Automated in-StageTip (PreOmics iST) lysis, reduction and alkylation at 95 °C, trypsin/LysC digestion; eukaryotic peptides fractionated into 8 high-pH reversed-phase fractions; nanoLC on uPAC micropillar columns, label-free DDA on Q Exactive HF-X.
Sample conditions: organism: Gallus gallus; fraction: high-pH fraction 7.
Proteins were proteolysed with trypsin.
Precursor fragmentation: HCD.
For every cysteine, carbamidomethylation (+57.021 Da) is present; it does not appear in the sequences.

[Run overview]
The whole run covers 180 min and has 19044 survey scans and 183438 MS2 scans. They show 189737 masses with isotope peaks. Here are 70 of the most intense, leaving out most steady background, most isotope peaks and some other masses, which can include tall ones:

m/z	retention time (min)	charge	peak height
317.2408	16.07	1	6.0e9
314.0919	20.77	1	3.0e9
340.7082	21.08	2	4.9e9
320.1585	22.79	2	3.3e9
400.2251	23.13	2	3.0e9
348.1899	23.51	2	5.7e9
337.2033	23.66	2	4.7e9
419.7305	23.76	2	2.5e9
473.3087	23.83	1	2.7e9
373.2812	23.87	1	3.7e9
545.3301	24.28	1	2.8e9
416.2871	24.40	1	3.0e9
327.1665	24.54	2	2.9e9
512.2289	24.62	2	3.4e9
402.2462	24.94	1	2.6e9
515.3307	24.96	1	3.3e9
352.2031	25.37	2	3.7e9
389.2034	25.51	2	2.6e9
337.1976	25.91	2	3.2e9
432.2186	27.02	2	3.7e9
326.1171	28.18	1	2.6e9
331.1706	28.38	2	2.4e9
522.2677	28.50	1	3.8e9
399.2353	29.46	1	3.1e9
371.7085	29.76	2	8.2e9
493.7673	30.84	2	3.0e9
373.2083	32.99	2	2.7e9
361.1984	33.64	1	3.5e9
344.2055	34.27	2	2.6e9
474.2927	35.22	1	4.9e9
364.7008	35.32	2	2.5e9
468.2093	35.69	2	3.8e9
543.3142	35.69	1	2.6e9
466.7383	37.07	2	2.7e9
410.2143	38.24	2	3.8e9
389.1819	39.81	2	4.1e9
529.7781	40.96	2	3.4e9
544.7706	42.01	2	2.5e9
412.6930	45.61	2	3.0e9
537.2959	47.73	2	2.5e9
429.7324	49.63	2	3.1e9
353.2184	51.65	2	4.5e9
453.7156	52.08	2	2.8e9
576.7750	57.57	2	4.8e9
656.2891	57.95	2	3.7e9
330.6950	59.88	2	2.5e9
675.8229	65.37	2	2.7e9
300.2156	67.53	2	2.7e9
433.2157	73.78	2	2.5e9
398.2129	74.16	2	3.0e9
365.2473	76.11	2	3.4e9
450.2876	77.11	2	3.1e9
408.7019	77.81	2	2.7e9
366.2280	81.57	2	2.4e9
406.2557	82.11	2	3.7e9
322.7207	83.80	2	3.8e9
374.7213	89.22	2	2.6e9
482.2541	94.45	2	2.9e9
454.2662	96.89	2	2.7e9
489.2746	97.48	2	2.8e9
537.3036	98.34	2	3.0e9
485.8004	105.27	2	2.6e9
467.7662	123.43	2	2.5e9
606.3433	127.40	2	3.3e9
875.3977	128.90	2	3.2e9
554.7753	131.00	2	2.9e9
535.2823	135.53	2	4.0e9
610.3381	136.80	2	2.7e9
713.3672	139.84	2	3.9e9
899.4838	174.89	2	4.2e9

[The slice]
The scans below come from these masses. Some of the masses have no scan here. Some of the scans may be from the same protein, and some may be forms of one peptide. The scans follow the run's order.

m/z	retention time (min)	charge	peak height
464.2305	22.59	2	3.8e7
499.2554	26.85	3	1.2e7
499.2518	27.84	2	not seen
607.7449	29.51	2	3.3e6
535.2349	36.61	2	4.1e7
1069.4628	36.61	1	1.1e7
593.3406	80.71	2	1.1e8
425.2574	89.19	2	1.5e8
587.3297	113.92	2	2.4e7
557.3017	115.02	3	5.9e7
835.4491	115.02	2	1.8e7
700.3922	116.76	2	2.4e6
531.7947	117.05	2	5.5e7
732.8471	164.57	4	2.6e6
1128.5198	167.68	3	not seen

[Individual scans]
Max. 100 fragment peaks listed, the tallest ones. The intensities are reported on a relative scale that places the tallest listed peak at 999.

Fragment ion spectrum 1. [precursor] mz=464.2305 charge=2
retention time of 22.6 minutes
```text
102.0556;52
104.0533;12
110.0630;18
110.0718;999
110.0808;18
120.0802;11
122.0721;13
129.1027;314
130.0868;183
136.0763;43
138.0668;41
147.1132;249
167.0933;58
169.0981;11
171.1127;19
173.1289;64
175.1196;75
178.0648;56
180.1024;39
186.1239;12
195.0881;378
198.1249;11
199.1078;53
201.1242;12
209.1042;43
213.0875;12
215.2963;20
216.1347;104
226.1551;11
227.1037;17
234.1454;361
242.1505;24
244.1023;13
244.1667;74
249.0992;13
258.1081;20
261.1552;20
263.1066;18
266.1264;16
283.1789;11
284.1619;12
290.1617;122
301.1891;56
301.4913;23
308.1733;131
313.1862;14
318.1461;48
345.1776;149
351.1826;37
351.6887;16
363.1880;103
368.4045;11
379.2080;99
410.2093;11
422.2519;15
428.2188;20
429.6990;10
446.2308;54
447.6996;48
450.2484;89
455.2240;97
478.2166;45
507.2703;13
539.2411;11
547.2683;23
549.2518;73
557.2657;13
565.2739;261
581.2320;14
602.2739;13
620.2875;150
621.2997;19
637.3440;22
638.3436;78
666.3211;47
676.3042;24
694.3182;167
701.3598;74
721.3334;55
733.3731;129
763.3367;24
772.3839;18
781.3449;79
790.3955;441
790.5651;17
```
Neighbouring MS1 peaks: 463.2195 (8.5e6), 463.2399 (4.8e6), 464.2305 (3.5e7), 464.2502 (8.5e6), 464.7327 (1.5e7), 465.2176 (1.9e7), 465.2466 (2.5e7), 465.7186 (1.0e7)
ID: HQIADESK
Estimated probability: 40%
Alternative assignments: HQIAEDSK, probability 35%
Fragment assignments under the best match: 147.11 y1; 234.15 y2; 363.19 y3; 478.22 y4; 549.25 y5; 790.40 y7; 266.13 b2; 379.21 b3; 450.25 b4; 565.27 b5; 694.32 b6; 781.34 b7; 129.10 y1-H2O; 130.09 y1-NH3; 216.13 y2-H2O; 345.18 y3-H2O; 772.38 y7-H2O; 249.10 b2-NH3; 547.27 b5-H2O; 676.30 b6-H2O; 763.34 b7-H2O; 422.25 a4; 666.32 a6; 455.22 precursor-H2O²⁺; 242.15 QI internal; 313.19 QIA internal; 102.06 imm(E); 110.07 imm(H)

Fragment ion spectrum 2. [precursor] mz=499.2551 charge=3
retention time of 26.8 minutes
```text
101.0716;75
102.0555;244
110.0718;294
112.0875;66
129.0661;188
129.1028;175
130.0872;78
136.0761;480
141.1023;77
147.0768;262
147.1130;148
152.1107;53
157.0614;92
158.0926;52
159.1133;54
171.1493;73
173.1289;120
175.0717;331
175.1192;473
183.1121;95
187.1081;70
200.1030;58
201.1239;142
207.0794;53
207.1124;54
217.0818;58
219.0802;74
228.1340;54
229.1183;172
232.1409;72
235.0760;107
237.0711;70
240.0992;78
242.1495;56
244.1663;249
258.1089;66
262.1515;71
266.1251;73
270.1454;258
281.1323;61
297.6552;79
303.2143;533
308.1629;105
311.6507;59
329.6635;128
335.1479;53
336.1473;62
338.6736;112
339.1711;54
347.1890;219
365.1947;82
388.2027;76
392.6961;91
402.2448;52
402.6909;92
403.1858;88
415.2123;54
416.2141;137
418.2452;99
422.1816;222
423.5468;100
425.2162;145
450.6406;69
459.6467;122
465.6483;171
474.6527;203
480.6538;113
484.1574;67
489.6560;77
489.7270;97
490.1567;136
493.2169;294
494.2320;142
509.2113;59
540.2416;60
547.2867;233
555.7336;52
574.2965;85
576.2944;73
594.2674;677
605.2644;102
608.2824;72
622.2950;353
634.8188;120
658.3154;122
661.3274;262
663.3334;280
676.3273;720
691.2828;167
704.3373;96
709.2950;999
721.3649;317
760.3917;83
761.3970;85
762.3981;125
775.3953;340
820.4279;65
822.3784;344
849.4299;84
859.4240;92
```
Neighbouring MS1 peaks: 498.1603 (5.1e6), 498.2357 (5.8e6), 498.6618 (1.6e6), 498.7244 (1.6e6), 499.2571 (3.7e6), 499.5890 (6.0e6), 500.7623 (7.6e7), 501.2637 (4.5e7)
ID: LNHQEVVEEDKR
Estimated probability: 99%
Alternative assignments: none close
Source protein: Pre-mRNA-splicing factor syf2 (syf2, Q6DGP2, Danio rerio)
Fragment assignments: 175.12 y1; 303.21 y2; 152.11 y2²⁺; 418.25 y3; 547.29 y4; 676.33 y5; 775.40 y6; 388.20 y6²⁺; 634.82 y10²⁺; 423.55 y10³⁺; 228.13 b2; 365.19 b3; 622.30 b5; 311.65 b5²⁺; 721.36 b6; 820.43 b7; 661.33 b11²⁺; 158.09 y1-NH3; 658.32 y5-H2O; 329.66 y5-H2O²⁺; 347.19 b3-H2O; 605.26 b5-NH3; 704.34 b6-NH3; 509.21 NHQE internal; 101.07 imm(Q); 102.06 imm(E); 110.07 imm(H); 112.09 imm(R-NH3)

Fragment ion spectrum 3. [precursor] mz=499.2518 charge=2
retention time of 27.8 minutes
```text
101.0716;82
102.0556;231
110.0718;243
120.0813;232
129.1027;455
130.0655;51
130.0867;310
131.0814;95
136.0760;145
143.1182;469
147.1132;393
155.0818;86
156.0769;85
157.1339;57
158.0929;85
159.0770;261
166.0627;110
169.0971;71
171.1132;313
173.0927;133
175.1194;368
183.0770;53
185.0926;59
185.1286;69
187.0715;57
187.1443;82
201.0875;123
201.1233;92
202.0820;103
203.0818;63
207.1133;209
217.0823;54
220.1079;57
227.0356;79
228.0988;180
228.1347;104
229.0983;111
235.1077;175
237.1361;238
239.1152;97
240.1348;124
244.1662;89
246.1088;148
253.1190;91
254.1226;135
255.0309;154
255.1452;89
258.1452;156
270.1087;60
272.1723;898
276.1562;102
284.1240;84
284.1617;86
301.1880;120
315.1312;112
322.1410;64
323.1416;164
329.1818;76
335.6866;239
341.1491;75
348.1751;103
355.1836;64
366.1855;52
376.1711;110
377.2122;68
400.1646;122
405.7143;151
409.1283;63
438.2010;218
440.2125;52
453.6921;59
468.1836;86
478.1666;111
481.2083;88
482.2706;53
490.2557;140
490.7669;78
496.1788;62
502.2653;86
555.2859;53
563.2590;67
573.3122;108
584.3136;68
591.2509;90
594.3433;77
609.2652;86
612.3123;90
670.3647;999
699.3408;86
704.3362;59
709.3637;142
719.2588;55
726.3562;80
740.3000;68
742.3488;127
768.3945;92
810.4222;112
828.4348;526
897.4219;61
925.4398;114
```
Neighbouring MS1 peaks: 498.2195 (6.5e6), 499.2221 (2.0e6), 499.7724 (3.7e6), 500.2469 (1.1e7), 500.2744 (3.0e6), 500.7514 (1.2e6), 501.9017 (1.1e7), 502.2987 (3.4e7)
ID: no reliable match

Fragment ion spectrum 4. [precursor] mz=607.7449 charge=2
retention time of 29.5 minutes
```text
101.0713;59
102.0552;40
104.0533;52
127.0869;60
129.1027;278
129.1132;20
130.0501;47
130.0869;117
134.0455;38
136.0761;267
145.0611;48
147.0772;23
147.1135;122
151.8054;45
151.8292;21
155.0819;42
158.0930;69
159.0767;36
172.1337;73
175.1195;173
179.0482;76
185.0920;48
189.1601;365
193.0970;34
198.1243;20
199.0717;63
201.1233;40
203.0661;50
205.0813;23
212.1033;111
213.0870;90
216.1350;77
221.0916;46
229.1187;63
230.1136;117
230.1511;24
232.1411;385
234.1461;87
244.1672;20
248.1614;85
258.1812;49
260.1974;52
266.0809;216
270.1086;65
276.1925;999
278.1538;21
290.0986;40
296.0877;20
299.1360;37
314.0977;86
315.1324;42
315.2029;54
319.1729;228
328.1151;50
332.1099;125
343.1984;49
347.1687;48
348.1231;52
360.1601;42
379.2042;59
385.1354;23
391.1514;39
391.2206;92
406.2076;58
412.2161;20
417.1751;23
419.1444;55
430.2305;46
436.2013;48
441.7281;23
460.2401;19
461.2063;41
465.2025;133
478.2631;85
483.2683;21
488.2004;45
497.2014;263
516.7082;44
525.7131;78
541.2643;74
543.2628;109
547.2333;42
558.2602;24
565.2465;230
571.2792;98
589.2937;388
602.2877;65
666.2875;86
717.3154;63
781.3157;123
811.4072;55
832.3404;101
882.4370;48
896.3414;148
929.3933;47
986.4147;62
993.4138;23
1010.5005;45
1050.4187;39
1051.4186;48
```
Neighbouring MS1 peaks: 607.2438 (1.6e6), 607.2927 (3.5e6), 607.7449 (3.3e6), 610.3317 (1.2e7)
ID: YGPDDTENM[+15.9949]R isolated at M+1
Estimated probability: 99%
Alternative assignments: none close
Source protein: bis(5'-adenosyl)-triphosphatase (ENPP4, A0A8V0Y1B6)
Fragment assignments: 175.12 y1; 436.20 y3; 565.25 y4; 666.29 y5; 781.32 y6; 896.34 y7; 993.41 y8; 497.20 y8²⁺; 1050.42 y9; 525.71 y9²⁺; 221.09 b2; 158.09 y1-NH3; 547.23 y4-H2O; 602.29 y5-CH4SO; 717.32 y6-CH4SO; 832.34 y7-CH4SO; 929.39 y8-CH4SO; 465.20 y8-CH4SO²⁺; 488.20 y8-H2O²⁺; 986.41 y9-CH4SO; 516.71 y9-H2O²⁺; 193.10 a2; 270.11 GPD internal; 314.10 DDT-H2O internal; 328.12 PDD internal; 332.11 DDT internal; 385.14 GPDD internal; 102.06 imm(E); 104.05 imm(M); 129.11 imm(R); 136.08 imm(Y); 1051.42 y9 isotope

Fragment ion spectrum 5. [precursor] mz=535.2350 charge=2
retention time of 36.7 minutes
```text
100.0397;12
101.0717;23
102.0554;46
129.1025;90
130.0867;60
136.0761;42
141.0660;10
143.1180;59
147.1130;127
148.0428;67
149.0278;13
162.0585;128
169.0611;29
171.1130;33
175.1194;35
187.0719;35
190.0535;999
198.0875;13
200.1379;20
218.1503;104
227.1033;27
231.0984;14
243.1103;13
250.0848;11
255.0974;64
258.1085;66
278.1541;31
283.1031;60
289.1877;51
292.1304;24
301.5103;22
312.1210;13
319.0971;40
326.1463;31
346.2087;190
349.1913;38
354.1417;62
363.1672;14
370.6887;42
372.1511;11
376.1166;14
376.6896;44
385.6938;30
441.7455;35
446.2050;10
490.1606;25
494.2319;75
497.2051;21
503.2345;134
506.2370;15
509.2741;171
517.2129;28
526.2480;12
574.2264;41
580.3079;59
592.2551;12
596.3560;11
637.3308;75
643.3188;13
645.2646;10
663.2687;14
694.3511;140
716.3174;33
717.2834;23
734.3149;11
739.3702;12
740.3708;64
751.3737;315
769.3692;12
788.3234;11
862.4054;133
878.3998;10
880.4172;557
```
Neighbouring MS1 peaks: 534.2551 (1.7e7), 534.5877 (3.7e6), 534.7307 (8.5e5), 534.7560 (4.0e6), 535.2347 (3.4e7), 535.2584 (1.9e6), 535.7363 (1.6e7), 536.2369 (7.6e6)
ID: [+42.0106]-M[+15.9949]EGGGAYGAAK
Estimated probability: 99%
Alternative assignments: none close
Source protein: Synaptogyrin 2 (SYNGR2, A0A8V1AN87)
Fragment assignments: 147.11 y1; 218.15 y2; 289.19 y3; 346.21 y4; 509.27 y5; 580.31 y6; 637.33 y7; 694.35 y8; 751.37 y9; 880.42 y10; 190.05 b1; 319.10 b2; 376.12 b3; 490.16 b5; 129.10 y1-H2O; 130.09 y1-NH3; 200.14 y2-H2O; 862.41 y10-H2O; 255.10 b2-CH4SO; 312.12 b3-CH4SO; 717.28 b8-CH4SO; 788.32 b9-CH4SO; 162.06 a1; 503.23 precursor-CH4SO²⁺; 169.06 EG-H2O internal; 187.07 EG internal; 243.11 GGGA internal; 292.13 GAY internal; 363.17 AYGA internal; 102.06 imm(E); 136.08 imm(Y)

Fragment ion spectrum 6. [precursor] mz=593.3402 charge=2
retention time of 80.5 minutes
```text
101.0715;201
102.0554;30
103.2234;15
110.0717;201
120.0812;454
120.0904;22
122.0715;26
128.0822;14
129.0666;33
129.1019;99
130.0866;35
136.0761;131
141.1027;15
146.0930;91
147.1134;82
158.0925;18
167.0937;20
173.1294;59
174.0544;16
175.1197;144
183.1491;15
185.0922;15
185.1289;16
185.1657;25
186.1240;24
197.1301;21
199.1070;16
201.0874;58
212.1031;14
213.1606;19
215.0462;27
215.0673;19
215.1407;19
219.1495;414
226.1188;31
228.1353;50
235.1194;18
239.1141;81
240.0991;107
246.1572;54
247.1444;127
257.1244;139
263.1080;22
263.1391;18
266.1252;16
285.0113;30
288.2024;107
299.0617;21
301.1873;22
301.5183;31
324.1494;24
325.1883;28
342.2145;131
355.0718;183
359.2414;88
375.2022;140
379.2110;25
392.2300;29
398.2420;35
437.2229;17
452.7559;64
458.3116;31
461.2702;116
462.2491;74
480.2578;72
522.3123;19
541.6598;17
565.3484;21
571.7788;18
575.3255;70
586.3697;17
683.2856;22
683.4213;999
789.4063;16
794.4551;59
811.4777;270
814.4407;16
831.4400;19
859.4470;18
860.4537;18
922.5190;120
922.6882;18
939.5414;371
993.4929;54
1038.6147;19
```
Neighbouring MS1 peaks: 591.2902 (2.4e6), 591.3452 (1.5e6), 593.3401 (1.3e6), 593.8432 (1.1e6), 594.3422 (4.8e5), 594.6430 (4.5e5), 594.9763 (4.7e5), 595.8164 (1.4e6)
ID: FVQQPQVLAR
Estimated probability: 99%
Alternative assignments: none close
Source protein: Synaptogyrin 2 (SYNGR2, A0A8V1AN87)
Fragment assignments: 175.12 y1; 246.16 y2; 359.24 y3; 458.31 y4; 586.37 y5; 683.42 y6; 342.21 y6²⁺; 811.48 y7; 939.54 y8; 1038.61 y9; 247.14 b2; 375.20 b3; 158.09 y1-NH3; 794.46 y7-NH3; 922.52 b8-H2O; 219.15 a2; 185.13 LA internal; 185.17 VL-CO internal; 213.16 VL internal; 226.12 QP internal; 228.14 VQ internal; 257.12 QQ internal; 325.19 PQV internal; 101.07 imm(Q); 120.08 imm(F)

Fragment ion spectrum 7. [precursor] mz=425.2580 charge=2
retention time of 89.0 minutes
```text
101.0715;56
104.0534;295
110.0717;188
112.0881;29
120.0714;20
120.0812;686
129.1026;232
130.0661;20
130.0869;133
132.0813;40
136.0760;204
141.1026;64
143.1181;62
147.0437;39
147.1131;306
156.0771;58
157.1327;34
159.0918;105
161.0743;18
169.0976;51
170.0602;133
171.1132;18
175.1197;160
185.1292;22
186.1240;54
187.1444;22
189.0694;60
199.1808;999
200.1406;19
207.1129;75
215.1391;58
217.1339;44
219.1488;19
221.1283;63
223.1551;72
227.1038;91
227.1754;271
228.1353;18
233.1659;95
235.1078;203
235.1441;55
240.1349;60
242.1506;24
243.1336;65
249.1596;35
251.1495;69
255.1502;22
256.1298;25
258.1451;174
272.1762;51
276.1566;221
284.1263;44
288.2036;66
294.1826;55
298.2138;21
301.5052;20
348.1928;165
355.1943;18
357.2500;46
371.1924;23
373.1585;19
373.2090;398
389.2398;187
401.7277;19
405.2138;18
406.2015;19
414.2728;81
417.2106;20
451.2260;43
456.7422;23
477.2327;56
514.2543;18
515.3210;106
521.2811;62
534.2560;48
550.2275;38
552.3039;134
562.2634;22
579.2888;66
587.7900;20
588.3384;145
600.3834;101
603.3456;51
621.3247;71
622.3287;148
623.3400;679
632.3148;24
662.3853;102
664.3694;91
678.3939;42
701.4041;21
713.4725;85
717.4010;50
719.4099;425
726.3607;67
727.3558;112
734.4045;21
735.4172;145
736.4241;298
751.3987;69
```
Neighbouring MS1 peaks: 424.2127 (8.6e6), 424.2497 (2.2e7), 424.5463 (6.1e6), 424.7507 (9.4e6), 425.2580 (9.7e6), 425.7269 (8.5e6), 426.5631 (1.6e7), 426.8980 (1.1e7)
ID: LLAYLEK
Estimated probability: 65%
Alternative assignments: ILAYLEK, probability 25%
Source protein: Tropomodulin 3 (TMOD3, A0A8V0ZT40) (or a close relative)
Fragment assignments under the best match: 147.11 y1; 276.16 y2; 389.24 y3; 552.30 y4; 623.34 y5; 736.42 y6; 227.18 b2; 298.21 b3; 129.10 y1-H2O; 130.09 y1-NH3; 258.15 y2-H2O; 199.18 a2; 348.19 LAY internal; 477.23 AYLE internal; 136.08 imm(Y)

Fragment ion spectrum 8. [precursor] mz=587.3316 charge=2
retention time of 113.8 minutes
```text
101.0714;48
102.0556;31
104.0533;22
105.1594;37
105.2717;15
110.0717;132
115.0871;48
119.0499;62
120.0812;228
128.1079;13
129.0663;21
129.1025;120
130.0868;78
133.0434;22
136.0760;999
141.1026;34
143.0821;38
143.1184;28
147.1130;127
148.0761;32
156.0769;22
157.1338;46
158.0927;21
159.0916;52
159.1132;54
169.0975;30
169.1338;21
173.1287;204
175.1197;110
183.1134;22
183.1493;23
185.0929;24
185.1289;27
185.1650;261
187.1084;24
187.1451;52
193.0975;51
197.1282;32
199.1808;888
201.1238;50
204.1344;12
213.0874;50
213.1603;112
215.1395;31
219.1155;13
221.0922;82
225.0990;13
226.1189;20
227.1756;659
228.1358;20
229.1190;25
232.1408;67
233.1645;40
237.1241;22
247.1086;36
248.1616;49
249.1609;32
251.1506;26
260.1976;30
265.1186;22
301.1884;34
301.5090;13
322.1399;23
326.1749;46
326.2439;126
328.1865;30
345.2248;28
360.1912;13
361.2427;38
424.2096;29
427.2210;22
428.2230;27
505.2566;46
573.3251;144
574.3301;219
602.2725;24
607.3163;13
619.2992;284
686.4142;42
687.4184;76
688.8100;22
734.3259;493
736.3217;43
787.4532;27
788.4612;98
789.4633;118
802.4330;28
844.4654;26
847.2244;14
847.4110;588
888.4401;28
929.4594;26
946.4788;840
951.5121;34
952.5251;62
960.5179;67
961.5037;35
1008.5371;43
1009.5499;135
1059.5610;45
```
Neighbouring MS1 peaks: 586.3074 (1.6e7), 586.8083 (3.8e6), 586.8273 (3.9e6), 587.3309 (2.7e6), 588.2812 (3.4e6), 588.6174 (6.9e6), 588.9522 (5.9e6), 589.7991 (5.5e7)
ID: LIVLDNCIGR isolated at M+1
Estimated probability: 90%
Alternative assignments: none close
Source protein: bis(5'-adenosyl)-triphosphatase (ENPP4, A0A8V0Y1B6)
Fragment assignments: 175.12 y1; 232.14 y2; 345.22 y3; 505.26 y4; 619.30 y5; 734.33 y6; 847.41 y7; 424.21 y7²⁺; 946.48 y8; 1059.56 y9; 227.18 b2; 326.24 b3; 158.09 y1-NH3; 602.27 y5-NH3; 929.46 y8-NH3; 199.18 a2; 185.17 IV-CO internal; 201.12 LD-CO internal; 213.16 IV internal; 229.12 LD internal; 328.19 VLD internal; 133.04 imm(C(cam))

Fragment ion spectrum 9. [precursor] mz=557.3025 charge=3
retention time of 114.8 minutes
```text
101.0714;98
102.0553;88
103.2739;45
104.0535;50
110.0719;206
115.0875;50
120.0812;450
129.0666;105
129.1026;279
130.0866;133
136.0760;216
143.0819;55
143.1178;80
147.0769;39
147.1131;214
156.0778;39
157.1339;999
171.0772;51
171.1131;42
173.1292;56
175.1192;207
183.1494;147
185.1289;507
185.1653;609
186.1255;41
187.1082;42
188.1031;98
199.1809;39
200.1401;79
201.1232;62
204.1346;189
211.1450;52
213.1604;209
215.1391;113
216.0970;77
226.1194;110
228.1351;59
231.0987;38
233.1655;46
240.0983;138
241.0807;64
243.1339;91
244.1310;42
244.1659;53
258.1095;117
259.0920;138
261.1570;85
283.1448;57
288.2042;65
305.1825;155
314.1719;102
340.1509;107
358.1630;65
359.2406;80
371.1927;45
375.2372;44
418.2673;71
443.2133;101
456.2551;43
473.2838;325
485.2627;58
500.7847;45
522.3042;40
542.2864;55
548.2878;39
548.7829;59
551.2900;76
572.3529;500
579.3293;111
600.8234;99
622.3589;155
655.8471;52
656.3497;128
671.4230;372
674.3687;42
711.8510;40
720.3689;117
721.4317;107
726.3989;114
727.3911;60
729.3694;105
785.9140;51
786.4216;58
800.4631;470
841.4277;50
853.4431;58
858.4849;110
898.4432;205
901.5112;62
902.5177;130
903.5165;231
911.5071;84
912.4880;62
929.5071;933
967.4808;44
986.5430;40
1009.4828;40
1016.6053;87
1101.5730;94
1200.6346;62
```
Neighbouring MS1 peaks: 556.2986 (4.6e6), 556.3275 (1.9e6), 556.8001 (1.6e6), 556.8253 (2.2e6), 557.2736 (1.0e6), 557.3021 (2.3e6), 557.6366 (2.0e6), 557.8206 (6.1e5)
ID: VLEQVDQHVGFLTGK
Estimated probability: 99%
Alternative assignments: none close
Source protein: bis(5'-adenosyl)-triphosphatase (ENPP4, A0A8V0Y1B6)
Fragment assignments: 147.11 y1; 204.13 y2; 305.18 y3; 418.27 y4; 622.36 y6; 721.43 y7; 858.48 y8; 986.54 y9; 1101.57 y10; 551.29 y10²⁺; 1200.63 y11; 600.82 y11²⁺; 729.37 y13²⁺; 785.91 y14²⁺; 213.16 b2; 129.10 y1-H2O; 130.09 y1-NH3; 186.13 y2-H2O; 187.11 y2-NH3; 201.12 y4-NH3²⁺; 485.26 y9-NH3²⁺; 542.29 y10-H2O²⁺; 655.85 y12-H2O²⁺; 720.37 y13-H2O²⁺; 185.17 a2; 371.19 LEQ internal; 101.07 imm(Q); 102.06 imm(E); 110.07 imm(H); 120.08 imm(F); 786.42 y14²⁺ isotope
Probable co-eluting peptide: AIEEVVNALR (2+, m/z 557.32): 175.12 y1; 185.13 b2; 288.20 y2; 314.17 b3; 359.24 y3; 443.21 b4; 473.28 y4; 572.35 y5; 671.42 y6; 800.46 y7; 929.51 y8

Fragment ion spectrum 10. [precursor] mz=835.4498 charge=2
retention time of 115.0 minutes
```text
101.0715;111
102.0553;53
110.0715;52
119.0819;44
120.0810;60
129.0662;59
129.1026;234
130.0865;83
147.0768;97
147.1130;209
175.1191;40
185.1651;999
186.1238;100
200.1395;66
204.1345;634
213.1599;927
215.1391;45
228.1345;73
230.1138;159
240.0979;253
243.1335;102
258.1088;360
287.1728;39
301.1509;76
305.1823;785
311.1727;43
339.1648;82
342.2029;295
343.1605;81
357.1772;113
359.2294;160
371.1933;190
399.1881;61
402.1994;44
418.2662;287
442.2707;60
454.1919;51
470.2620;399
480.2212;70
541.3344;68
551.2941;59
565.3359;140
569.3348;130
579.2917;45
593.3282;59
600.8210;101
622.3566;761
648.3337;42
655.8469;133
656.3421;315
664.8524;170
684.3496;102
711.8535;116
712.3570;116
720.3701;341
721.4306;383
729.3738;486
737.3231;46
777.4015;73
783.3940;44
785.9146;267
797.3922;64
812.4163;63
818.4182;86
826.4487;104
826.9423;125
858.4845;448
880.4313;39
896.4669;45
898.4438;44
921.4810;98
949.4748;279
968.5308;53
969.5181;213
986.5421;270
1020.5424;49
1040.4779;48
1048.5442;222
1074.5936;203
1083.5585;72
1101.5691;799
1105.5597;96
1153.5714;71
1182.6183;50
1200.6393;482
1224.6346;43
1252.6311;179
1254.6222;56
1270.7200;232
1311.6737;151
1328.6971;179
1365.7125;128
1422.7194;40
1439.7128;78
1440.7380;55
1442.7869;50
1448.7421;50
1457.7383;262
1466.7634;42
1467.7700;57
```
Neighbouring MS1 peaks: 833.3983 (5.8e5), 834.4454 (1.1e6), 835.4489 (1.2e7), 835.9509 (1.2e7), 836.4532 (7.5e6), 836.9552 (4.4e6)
The same neutral mass as scan 9, in a different charge state and at about the same time. Shared peaks include scan 9's y8, y9, y10, y10²⁺, y11, y11²⁺, y13²⁺ and y14²⁺.
ID: VLEQVDQHVGFLTGK
Estimated probability: 99%
Alternative assignments: none close
Source protein: bis(5'-adenosyl)-triphosphatase (ENPP4, A0A8V0Y1B6)
Fragment assignments: 147.11 y1; 204.13 y2; 305.18 y3; 418.27 y4; 565.34 y5; 622.36 y6; 721.43 y7; 858.48 y8; 986.54 y9; 1101.57 y10; 551.29 y10²⁺; 1200.64 y11; 600.82 y11²⁺; 1328.70 y12; 664.85 y12²⁺; 1457.74 y13; 729.37 y13²⁺; 785.91 y14²⁺; 213.16 b2; 342.20 b3; 470.26 b4; 569.33 b5; 812.42 b7; 949.47 b8; 1048.54 b9; 1105.56 b10; 1252.63 b11; 1365.71 b12; 1466.76 b13; 129.10 y1-H2O; 130.09 y1-NH3; 186.12 y2-H2O; 287.17 y3-H2O; 968.53 y9-H2O; 969.52 y9-NH3; 1083.56 y10-H2O; 1182.62 y11-H2O; 1311.67 y12-NH3; 655.85 y12-H2O²⁺; 656.34 y12-NH3²⁺; 720.37 y13-H2O²⁺; 777.40 y14-NH3²⁺; 1448.74 b13-H2O; 185.17 a2; 541.33 a5; 921.48 a8; 1020.54 a9; 1224.63 a11; 826.45 precursor-H2O²⁺; 826.94 precursor-NH3²⁺; 200.14 QV-CO internal; 215.14 LT internal; 228.13 QV internal; 230.11 EQ-CO internal; 240.10 EQ-H2O internal; 243.13 LE internal; 258.11 EQ internal; 339.16 EQV-H2O internal; 343.16 QVD internal; 357.18 EQV internal; 371.19 LEQ internal; 480.22 VDQH internal; 101.07 imm(Q); 102.06 imm(E); 110.07 imm(H); 120.08 imm(F); 1467.77 b13 isotope

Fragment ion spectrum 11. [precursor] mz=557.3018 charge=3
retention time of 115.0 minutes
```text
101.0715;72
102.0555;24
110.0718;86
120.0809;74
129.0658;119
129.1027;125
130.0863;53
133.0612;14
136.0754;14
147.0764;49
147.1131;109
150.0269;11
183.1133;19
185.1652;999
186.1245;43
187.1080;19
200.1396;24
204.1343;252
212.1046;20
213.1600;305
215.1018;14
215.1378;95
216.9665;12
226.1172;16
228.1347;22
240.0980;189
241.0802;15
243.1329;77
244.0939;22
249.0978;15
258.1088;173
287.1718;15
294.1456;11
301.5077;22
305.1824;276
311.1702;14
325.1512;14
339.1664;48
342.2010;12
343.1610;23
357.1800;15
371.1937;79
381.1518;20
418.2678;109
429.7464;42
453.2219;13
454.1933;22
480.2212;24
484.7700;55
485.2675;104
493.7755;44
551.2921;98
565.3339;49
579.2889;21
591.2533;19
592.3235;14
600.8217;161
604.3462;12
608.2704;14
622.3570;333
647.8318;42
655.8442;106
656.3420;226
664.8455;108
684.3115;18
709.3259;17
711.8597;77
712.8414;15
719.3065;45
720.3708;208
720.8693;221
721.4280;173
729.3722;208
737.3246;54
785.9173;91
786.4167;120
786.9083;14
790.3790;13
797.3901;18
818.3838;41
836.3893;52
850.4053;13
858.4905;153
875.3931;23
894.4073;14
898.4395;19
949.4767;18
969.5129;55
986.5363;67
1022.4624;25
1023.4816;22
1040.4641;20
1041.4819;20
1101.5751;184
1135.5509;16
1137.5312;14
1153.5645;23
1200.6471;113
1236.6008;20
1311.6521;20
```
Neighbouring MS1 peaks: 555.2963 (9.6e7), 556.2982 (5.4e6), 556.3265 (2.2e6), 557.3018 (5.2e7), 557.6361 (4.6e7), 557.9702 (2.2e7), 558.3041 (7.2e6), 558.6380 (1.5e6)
Same neutral mass as scan 10, at another charge and at about the same time. The peaks in common include that scan's y9, y10, y10²⁺, y11, y11²⁺, y12²⁺, y13²⁺ and y14²⁺.
ID: VLEQVDQHVGFLTGK
Estimated probability: 99%
Alternative assignments: none close
Source protein: bis(5'-adenosyl)-triphosphatase (ENPP4, A0A8V0Y1B6)
Fragment assignments: 147.11 y1; 204.13 y2; 305.18 y3; 418.27 y4; 565.33 y5; 622.36 y6; 721.43 y7; 858.49 y8; 429.75 y8²⁺; 986.54 y9; 493.78 y9²⁺; 1101.58 y10; 551.29 y10²⁺; 1200.65 y11; 600.82 y11²⁺; 664.85 y12²⁺; 729.37 y13²⁺; 785.92 y14²⁺; 213.16 b2; 342.20 b3; 949.48 b8; 129.10 y1-H2O; 130.09 y1-NH3; 186.12 y2-H2O; 187.11 y2-NH3; 287.17 y3-H2O; 604.35 y6-H2O; 969.51 y9-NH3; 484.77 y9-H2O²⁺; 485.27 y9-NH3²⁺; 1311.65 y12-NH3; 655.84 y12-H2O²⁺; 656.34 y12-NH3²⁺; 720.37 y13-H2O²⁺; 720.87 y13-NH3²⁺; 185.17 a2; 200.14 QV-CO internal; 215.10 VD internal; 215.14 LT internal; 228.13 QV internal; 240.10 EQ-H2O internal; 243.13 LE internal; 244.09 DQ internal; 258.11 EQ internal; 339.17 EQV-H2O internal; 343.16 QVD internal; 357.18 EQV internal; 371.19 LEQ internal; 381.15 DQH internal; 480.22 VDQH internal; 101.07 imm(Q); 102.06 imm(E); 110.07 imm(H); 120.08 imm(F); 786.42 y14²⁺ isotope

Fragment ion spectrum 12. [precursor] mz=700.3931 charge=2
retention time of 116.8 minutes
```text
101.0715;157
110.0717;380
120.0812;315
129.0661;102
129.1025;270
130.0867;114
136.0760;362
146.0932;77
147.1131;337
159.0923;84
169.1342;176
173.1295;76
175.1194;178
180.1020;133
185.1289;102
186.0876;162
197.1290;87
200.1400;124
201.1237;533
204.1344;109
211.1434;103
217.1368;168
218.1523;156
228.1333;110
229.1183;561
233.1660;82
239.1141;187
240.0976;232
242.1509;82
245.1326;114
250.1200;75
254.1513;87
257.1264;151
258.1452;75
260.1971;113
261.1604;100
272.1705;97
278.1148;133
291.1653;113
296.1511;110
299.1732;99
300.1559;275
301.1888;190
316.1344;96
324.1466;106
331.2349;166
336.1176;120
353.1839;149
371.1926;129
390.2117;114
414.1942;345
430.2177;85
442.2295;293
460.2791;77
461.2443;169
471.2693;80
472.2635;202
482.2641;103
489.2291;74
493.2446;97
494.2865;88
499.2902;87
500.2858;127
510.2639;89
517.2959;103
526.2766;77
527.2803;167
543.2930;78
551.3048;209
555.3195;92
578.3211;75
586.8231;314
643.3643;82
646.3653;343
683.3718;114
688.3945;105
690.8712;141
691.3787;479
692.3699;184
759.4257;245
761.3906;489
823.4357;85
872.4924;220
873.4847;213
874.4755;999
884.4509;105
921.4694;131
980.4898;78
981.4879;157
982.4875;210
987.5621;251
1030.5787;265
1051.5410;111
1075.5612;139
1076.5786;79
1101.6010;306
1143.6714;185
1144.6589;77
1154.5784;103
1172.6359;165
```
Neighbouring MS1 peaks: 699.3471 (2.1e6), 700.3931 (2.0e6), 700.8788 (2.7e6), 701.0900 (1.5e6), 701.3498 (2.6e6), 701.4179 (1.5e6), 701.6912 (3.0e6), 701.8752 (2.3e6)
ID: QQLGTLAEVEIAK
Estimated probability: 99%
Alternative assignments: none close
Source protein: Tropomodulin 3 (TMOD3, A0A8V0ZT40)
Fragment assignments: 147.11 y1; 218.15 y2; 331.23 y3; 460.28 y4; 688.39 y6; 759.43 y7; 1030.58 y10; 1143.67 y11; 257.13 b2; 129.10 y1-H2O; 130.09 y1-NH3; 200.14 y2-H2O; 201.12 y2-NH3; 239.11 b2-H2O; 240.10 b2-NH3; 353.18 b3-NH3; 510.26 b5-H2O; 823.44 b8-H2O; 1051.54 b10-H2O; 101.07 a1; 691.38 precursor-H2O²⁺; 299.17 QLG internal; 300.16 AEV internal

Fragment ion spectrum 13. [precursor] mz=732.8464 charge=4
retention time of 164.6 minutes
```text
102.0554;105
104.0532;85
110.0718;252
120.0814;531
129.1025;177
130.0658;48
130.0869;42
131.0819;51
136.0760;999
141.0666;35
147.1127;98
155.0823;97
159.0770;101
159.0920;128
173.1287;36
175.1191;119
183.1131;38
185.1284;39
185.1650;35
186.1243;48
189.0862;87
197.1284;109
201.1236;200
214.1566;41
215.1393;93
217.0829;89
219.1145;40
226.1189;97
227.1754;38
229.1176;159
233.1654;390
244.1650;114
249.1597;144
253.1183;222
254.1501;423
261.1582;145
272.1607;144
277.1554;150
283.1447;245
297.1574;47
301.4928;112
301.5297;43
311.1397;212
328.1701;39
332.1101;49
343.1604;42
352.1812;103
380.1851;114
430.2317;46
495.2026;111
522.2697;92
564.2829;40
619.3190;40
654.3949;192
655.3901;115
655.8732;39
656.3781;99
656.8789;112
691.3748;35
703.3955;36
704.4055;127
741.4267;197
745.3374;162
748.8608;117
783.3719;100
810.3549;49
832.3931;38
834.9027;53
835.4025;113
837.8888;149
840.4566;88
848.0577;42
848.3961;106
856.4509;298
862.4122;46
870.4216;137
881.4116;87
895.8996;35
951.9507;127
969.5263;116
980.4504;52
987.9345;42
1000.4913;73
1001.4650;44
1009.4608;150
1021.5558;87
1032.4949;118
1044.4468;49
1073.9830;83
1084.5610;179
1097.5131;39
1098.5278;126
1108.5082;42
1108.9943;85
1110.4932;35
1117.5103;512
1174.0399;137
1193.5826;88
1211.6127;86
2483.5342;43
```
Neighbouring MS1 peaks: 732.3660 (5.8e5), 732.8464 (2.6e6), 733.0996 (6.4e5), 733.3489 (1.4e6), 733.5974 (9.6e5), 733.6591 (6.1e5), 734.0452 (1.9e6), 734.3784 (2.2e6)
ID: GTLYFISEDYATAHEDFQHSLELNK
Estimated probability: 99%
Alternative assignments: none close
Source protein: Tetratricopeptide repeat domain 13 (TTC13, A0A3Q2TRU5)
Fragment assignments: 147.11 y1; 261.16 y2; 131.08 y2²⁺; 703.40 y6; 840.46 y7; 748.86 y12²⁺; 834.90 y14²⁺; 870.42 y15²⁺; 951.95 y16²⁺; 1009.46 y17²⁺; 1073.98 y18²⁺; 1117.51 y19²⁺; 745.34 y19³⁺; 1174.04 y20²⁺; 159.08 b2; 272.16 b3; 129.10 y1-H2O; 130.09 y1-NH3; 1108.51 y19-H2O²⁺; 1108.99 y19-NH3²⁺; 141.07 b2-H2O; 254.15 b3-H2O; 564.28 b5-H2O; 244.17 a3; 332.11 SED internal; 102.06 imm(E); 110.07 imm(H); 120.08 imm(F); 136.08 imm(Y)

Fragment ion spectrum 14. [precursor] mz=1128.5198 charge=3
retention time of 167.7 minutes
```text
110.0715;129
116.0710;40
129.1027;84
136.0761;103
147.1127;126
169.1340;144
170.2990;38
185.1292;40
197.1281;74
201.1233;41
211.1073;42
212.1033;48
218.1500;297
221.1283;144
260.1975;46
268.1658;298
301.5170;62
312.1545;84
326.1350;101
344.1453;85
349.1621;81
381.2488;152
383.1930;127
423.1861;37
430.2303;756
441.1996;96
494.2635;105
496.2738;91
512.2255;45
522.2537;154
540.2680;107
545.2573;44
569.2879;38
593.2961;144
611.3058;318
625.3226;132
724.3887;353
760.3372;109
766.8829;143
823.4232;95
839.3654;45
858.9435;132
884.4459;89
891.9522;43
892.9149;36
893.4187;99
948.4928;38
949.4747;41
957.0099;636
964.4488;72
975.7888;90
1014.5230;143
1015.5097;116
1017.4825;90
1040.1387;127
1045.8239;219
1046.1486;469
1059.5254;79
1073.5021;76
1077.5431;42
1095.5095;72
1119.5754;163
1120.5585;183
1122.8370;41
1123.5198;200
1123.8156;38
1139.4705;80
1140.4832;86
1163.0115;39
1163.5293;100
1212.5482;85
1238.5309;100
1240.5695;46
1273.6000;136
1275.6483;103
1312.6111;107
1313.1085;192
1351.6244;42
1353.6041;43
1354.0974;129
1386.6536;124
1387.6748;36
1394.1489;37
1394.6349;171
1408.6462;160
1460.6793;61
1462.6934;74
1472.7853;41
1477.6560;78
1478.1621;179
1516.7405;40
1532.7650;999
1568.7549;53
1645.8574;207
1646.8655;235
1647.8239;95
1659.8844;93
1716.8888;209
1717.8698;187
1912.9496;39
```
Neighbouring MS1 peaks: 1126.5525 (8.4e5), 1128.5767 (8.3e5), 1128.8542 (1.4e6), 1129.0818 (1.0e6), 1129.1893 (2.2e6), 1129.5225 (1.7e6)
ID: TFPNHYSIVTGLYEESHGIVANDMYDPDAK
Estimated probability: 90%
Alternative assignments: none close
Source protein: bis(5'-adenosyl)-triphosphatase (ENPP4, A0A8V0Y1B6)
Fragment assignments: 147.11 y1; 218.15 y2; 430.23 y4; 545.26 y5; 839.37 y7; 1139.47 y10; 1238.53 y11; 1351.62 y12; 1408.65 y13; 1163.01 y21²⁺; 1212.55 y22²⁺; 1312.61 y24²⁺; 1394.15 y25²⁺; 1462.69 y26²⁺; 1045.82 y28³⁺; 760.34 b6; 1059.53 b9; 1073.50 b19²⁺; 1477.66 b26²⁺; 129.10 y1-H2O; 201.12 y2-NH3; 221.13 a2; 1122.84 precursor-NH3³⁺; 349.16 PNH internal; 512.23 PNHY internal; 110.07 imm(H); 136.08 imm(Y); 1140.48 y10 isotope; 1313.11 y24²⁺ isotope; 1478.16 b26²⁺ isotope

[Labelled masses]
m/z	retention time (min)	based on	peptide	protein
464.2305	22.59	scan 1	HQIADESK (only a guess)	-
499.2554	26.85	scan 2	LNHQEVVEEDKR	syf2
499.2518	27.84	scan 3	unassigned	-
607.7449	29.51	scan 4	YGPDDTENM[+15.9949]R isolated at M+1	ENPP4
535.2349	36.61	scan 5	[+42.0106]-M[+15.9949]EGGGAYGAAK	SYNGR2
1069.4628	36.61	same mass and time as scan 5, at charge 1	[+42.0106]-M[+15.9949]EGGGAYGAAK	SYNGR2
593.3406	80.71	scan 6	FVQQPQVLAR	SYNGR2
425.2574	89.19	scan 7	LLAYLEK (I or L uncertain)	TMOD3 (or a close relative)
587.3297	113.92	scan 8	LIVLDNCIGR isolated at M+1	ENPP4
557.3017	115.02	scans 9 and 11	VLEQVDQHVGFLTGK	ENPP4
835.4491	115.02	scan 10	VLEQVDQHVGFLTGK	ENPP4
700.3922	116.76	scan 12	QQLGTLAEVEIAK	TMOD3
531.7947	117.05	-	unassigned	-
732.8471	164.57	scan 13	GTLYFISEDYATAHEDFQHSLELNK	TTC13
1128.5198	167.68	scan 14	TFPNHYSIVTGLYEESHGIVANDMYDPDAK	ENPP4

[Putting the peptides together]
- Scans 4, 8, 9, 10, 11 and 14: 4 peptides of bis(5'-adenosyl)-triphosphatase (ENPP4, A0A8V0Y1B6). These scans cover residues 84-113, 209-218, 220-234 and 262-271 of its 469 residues.
- Scans 5 and 6: 2 peptides of Synaptogyrin 2 (SYNGR2, A0A8V1AN87). These scans cover residues 1-11 and 21-30 of its 326 residues.
- Scans 7 and 12: 2 peptides of Tropomodulin 3 (TMOD3, A0A8V0ZT40). These scans cover residues 69-75 and 295-307 of its 368 residues. 1 of the peptides could also come from a close relative.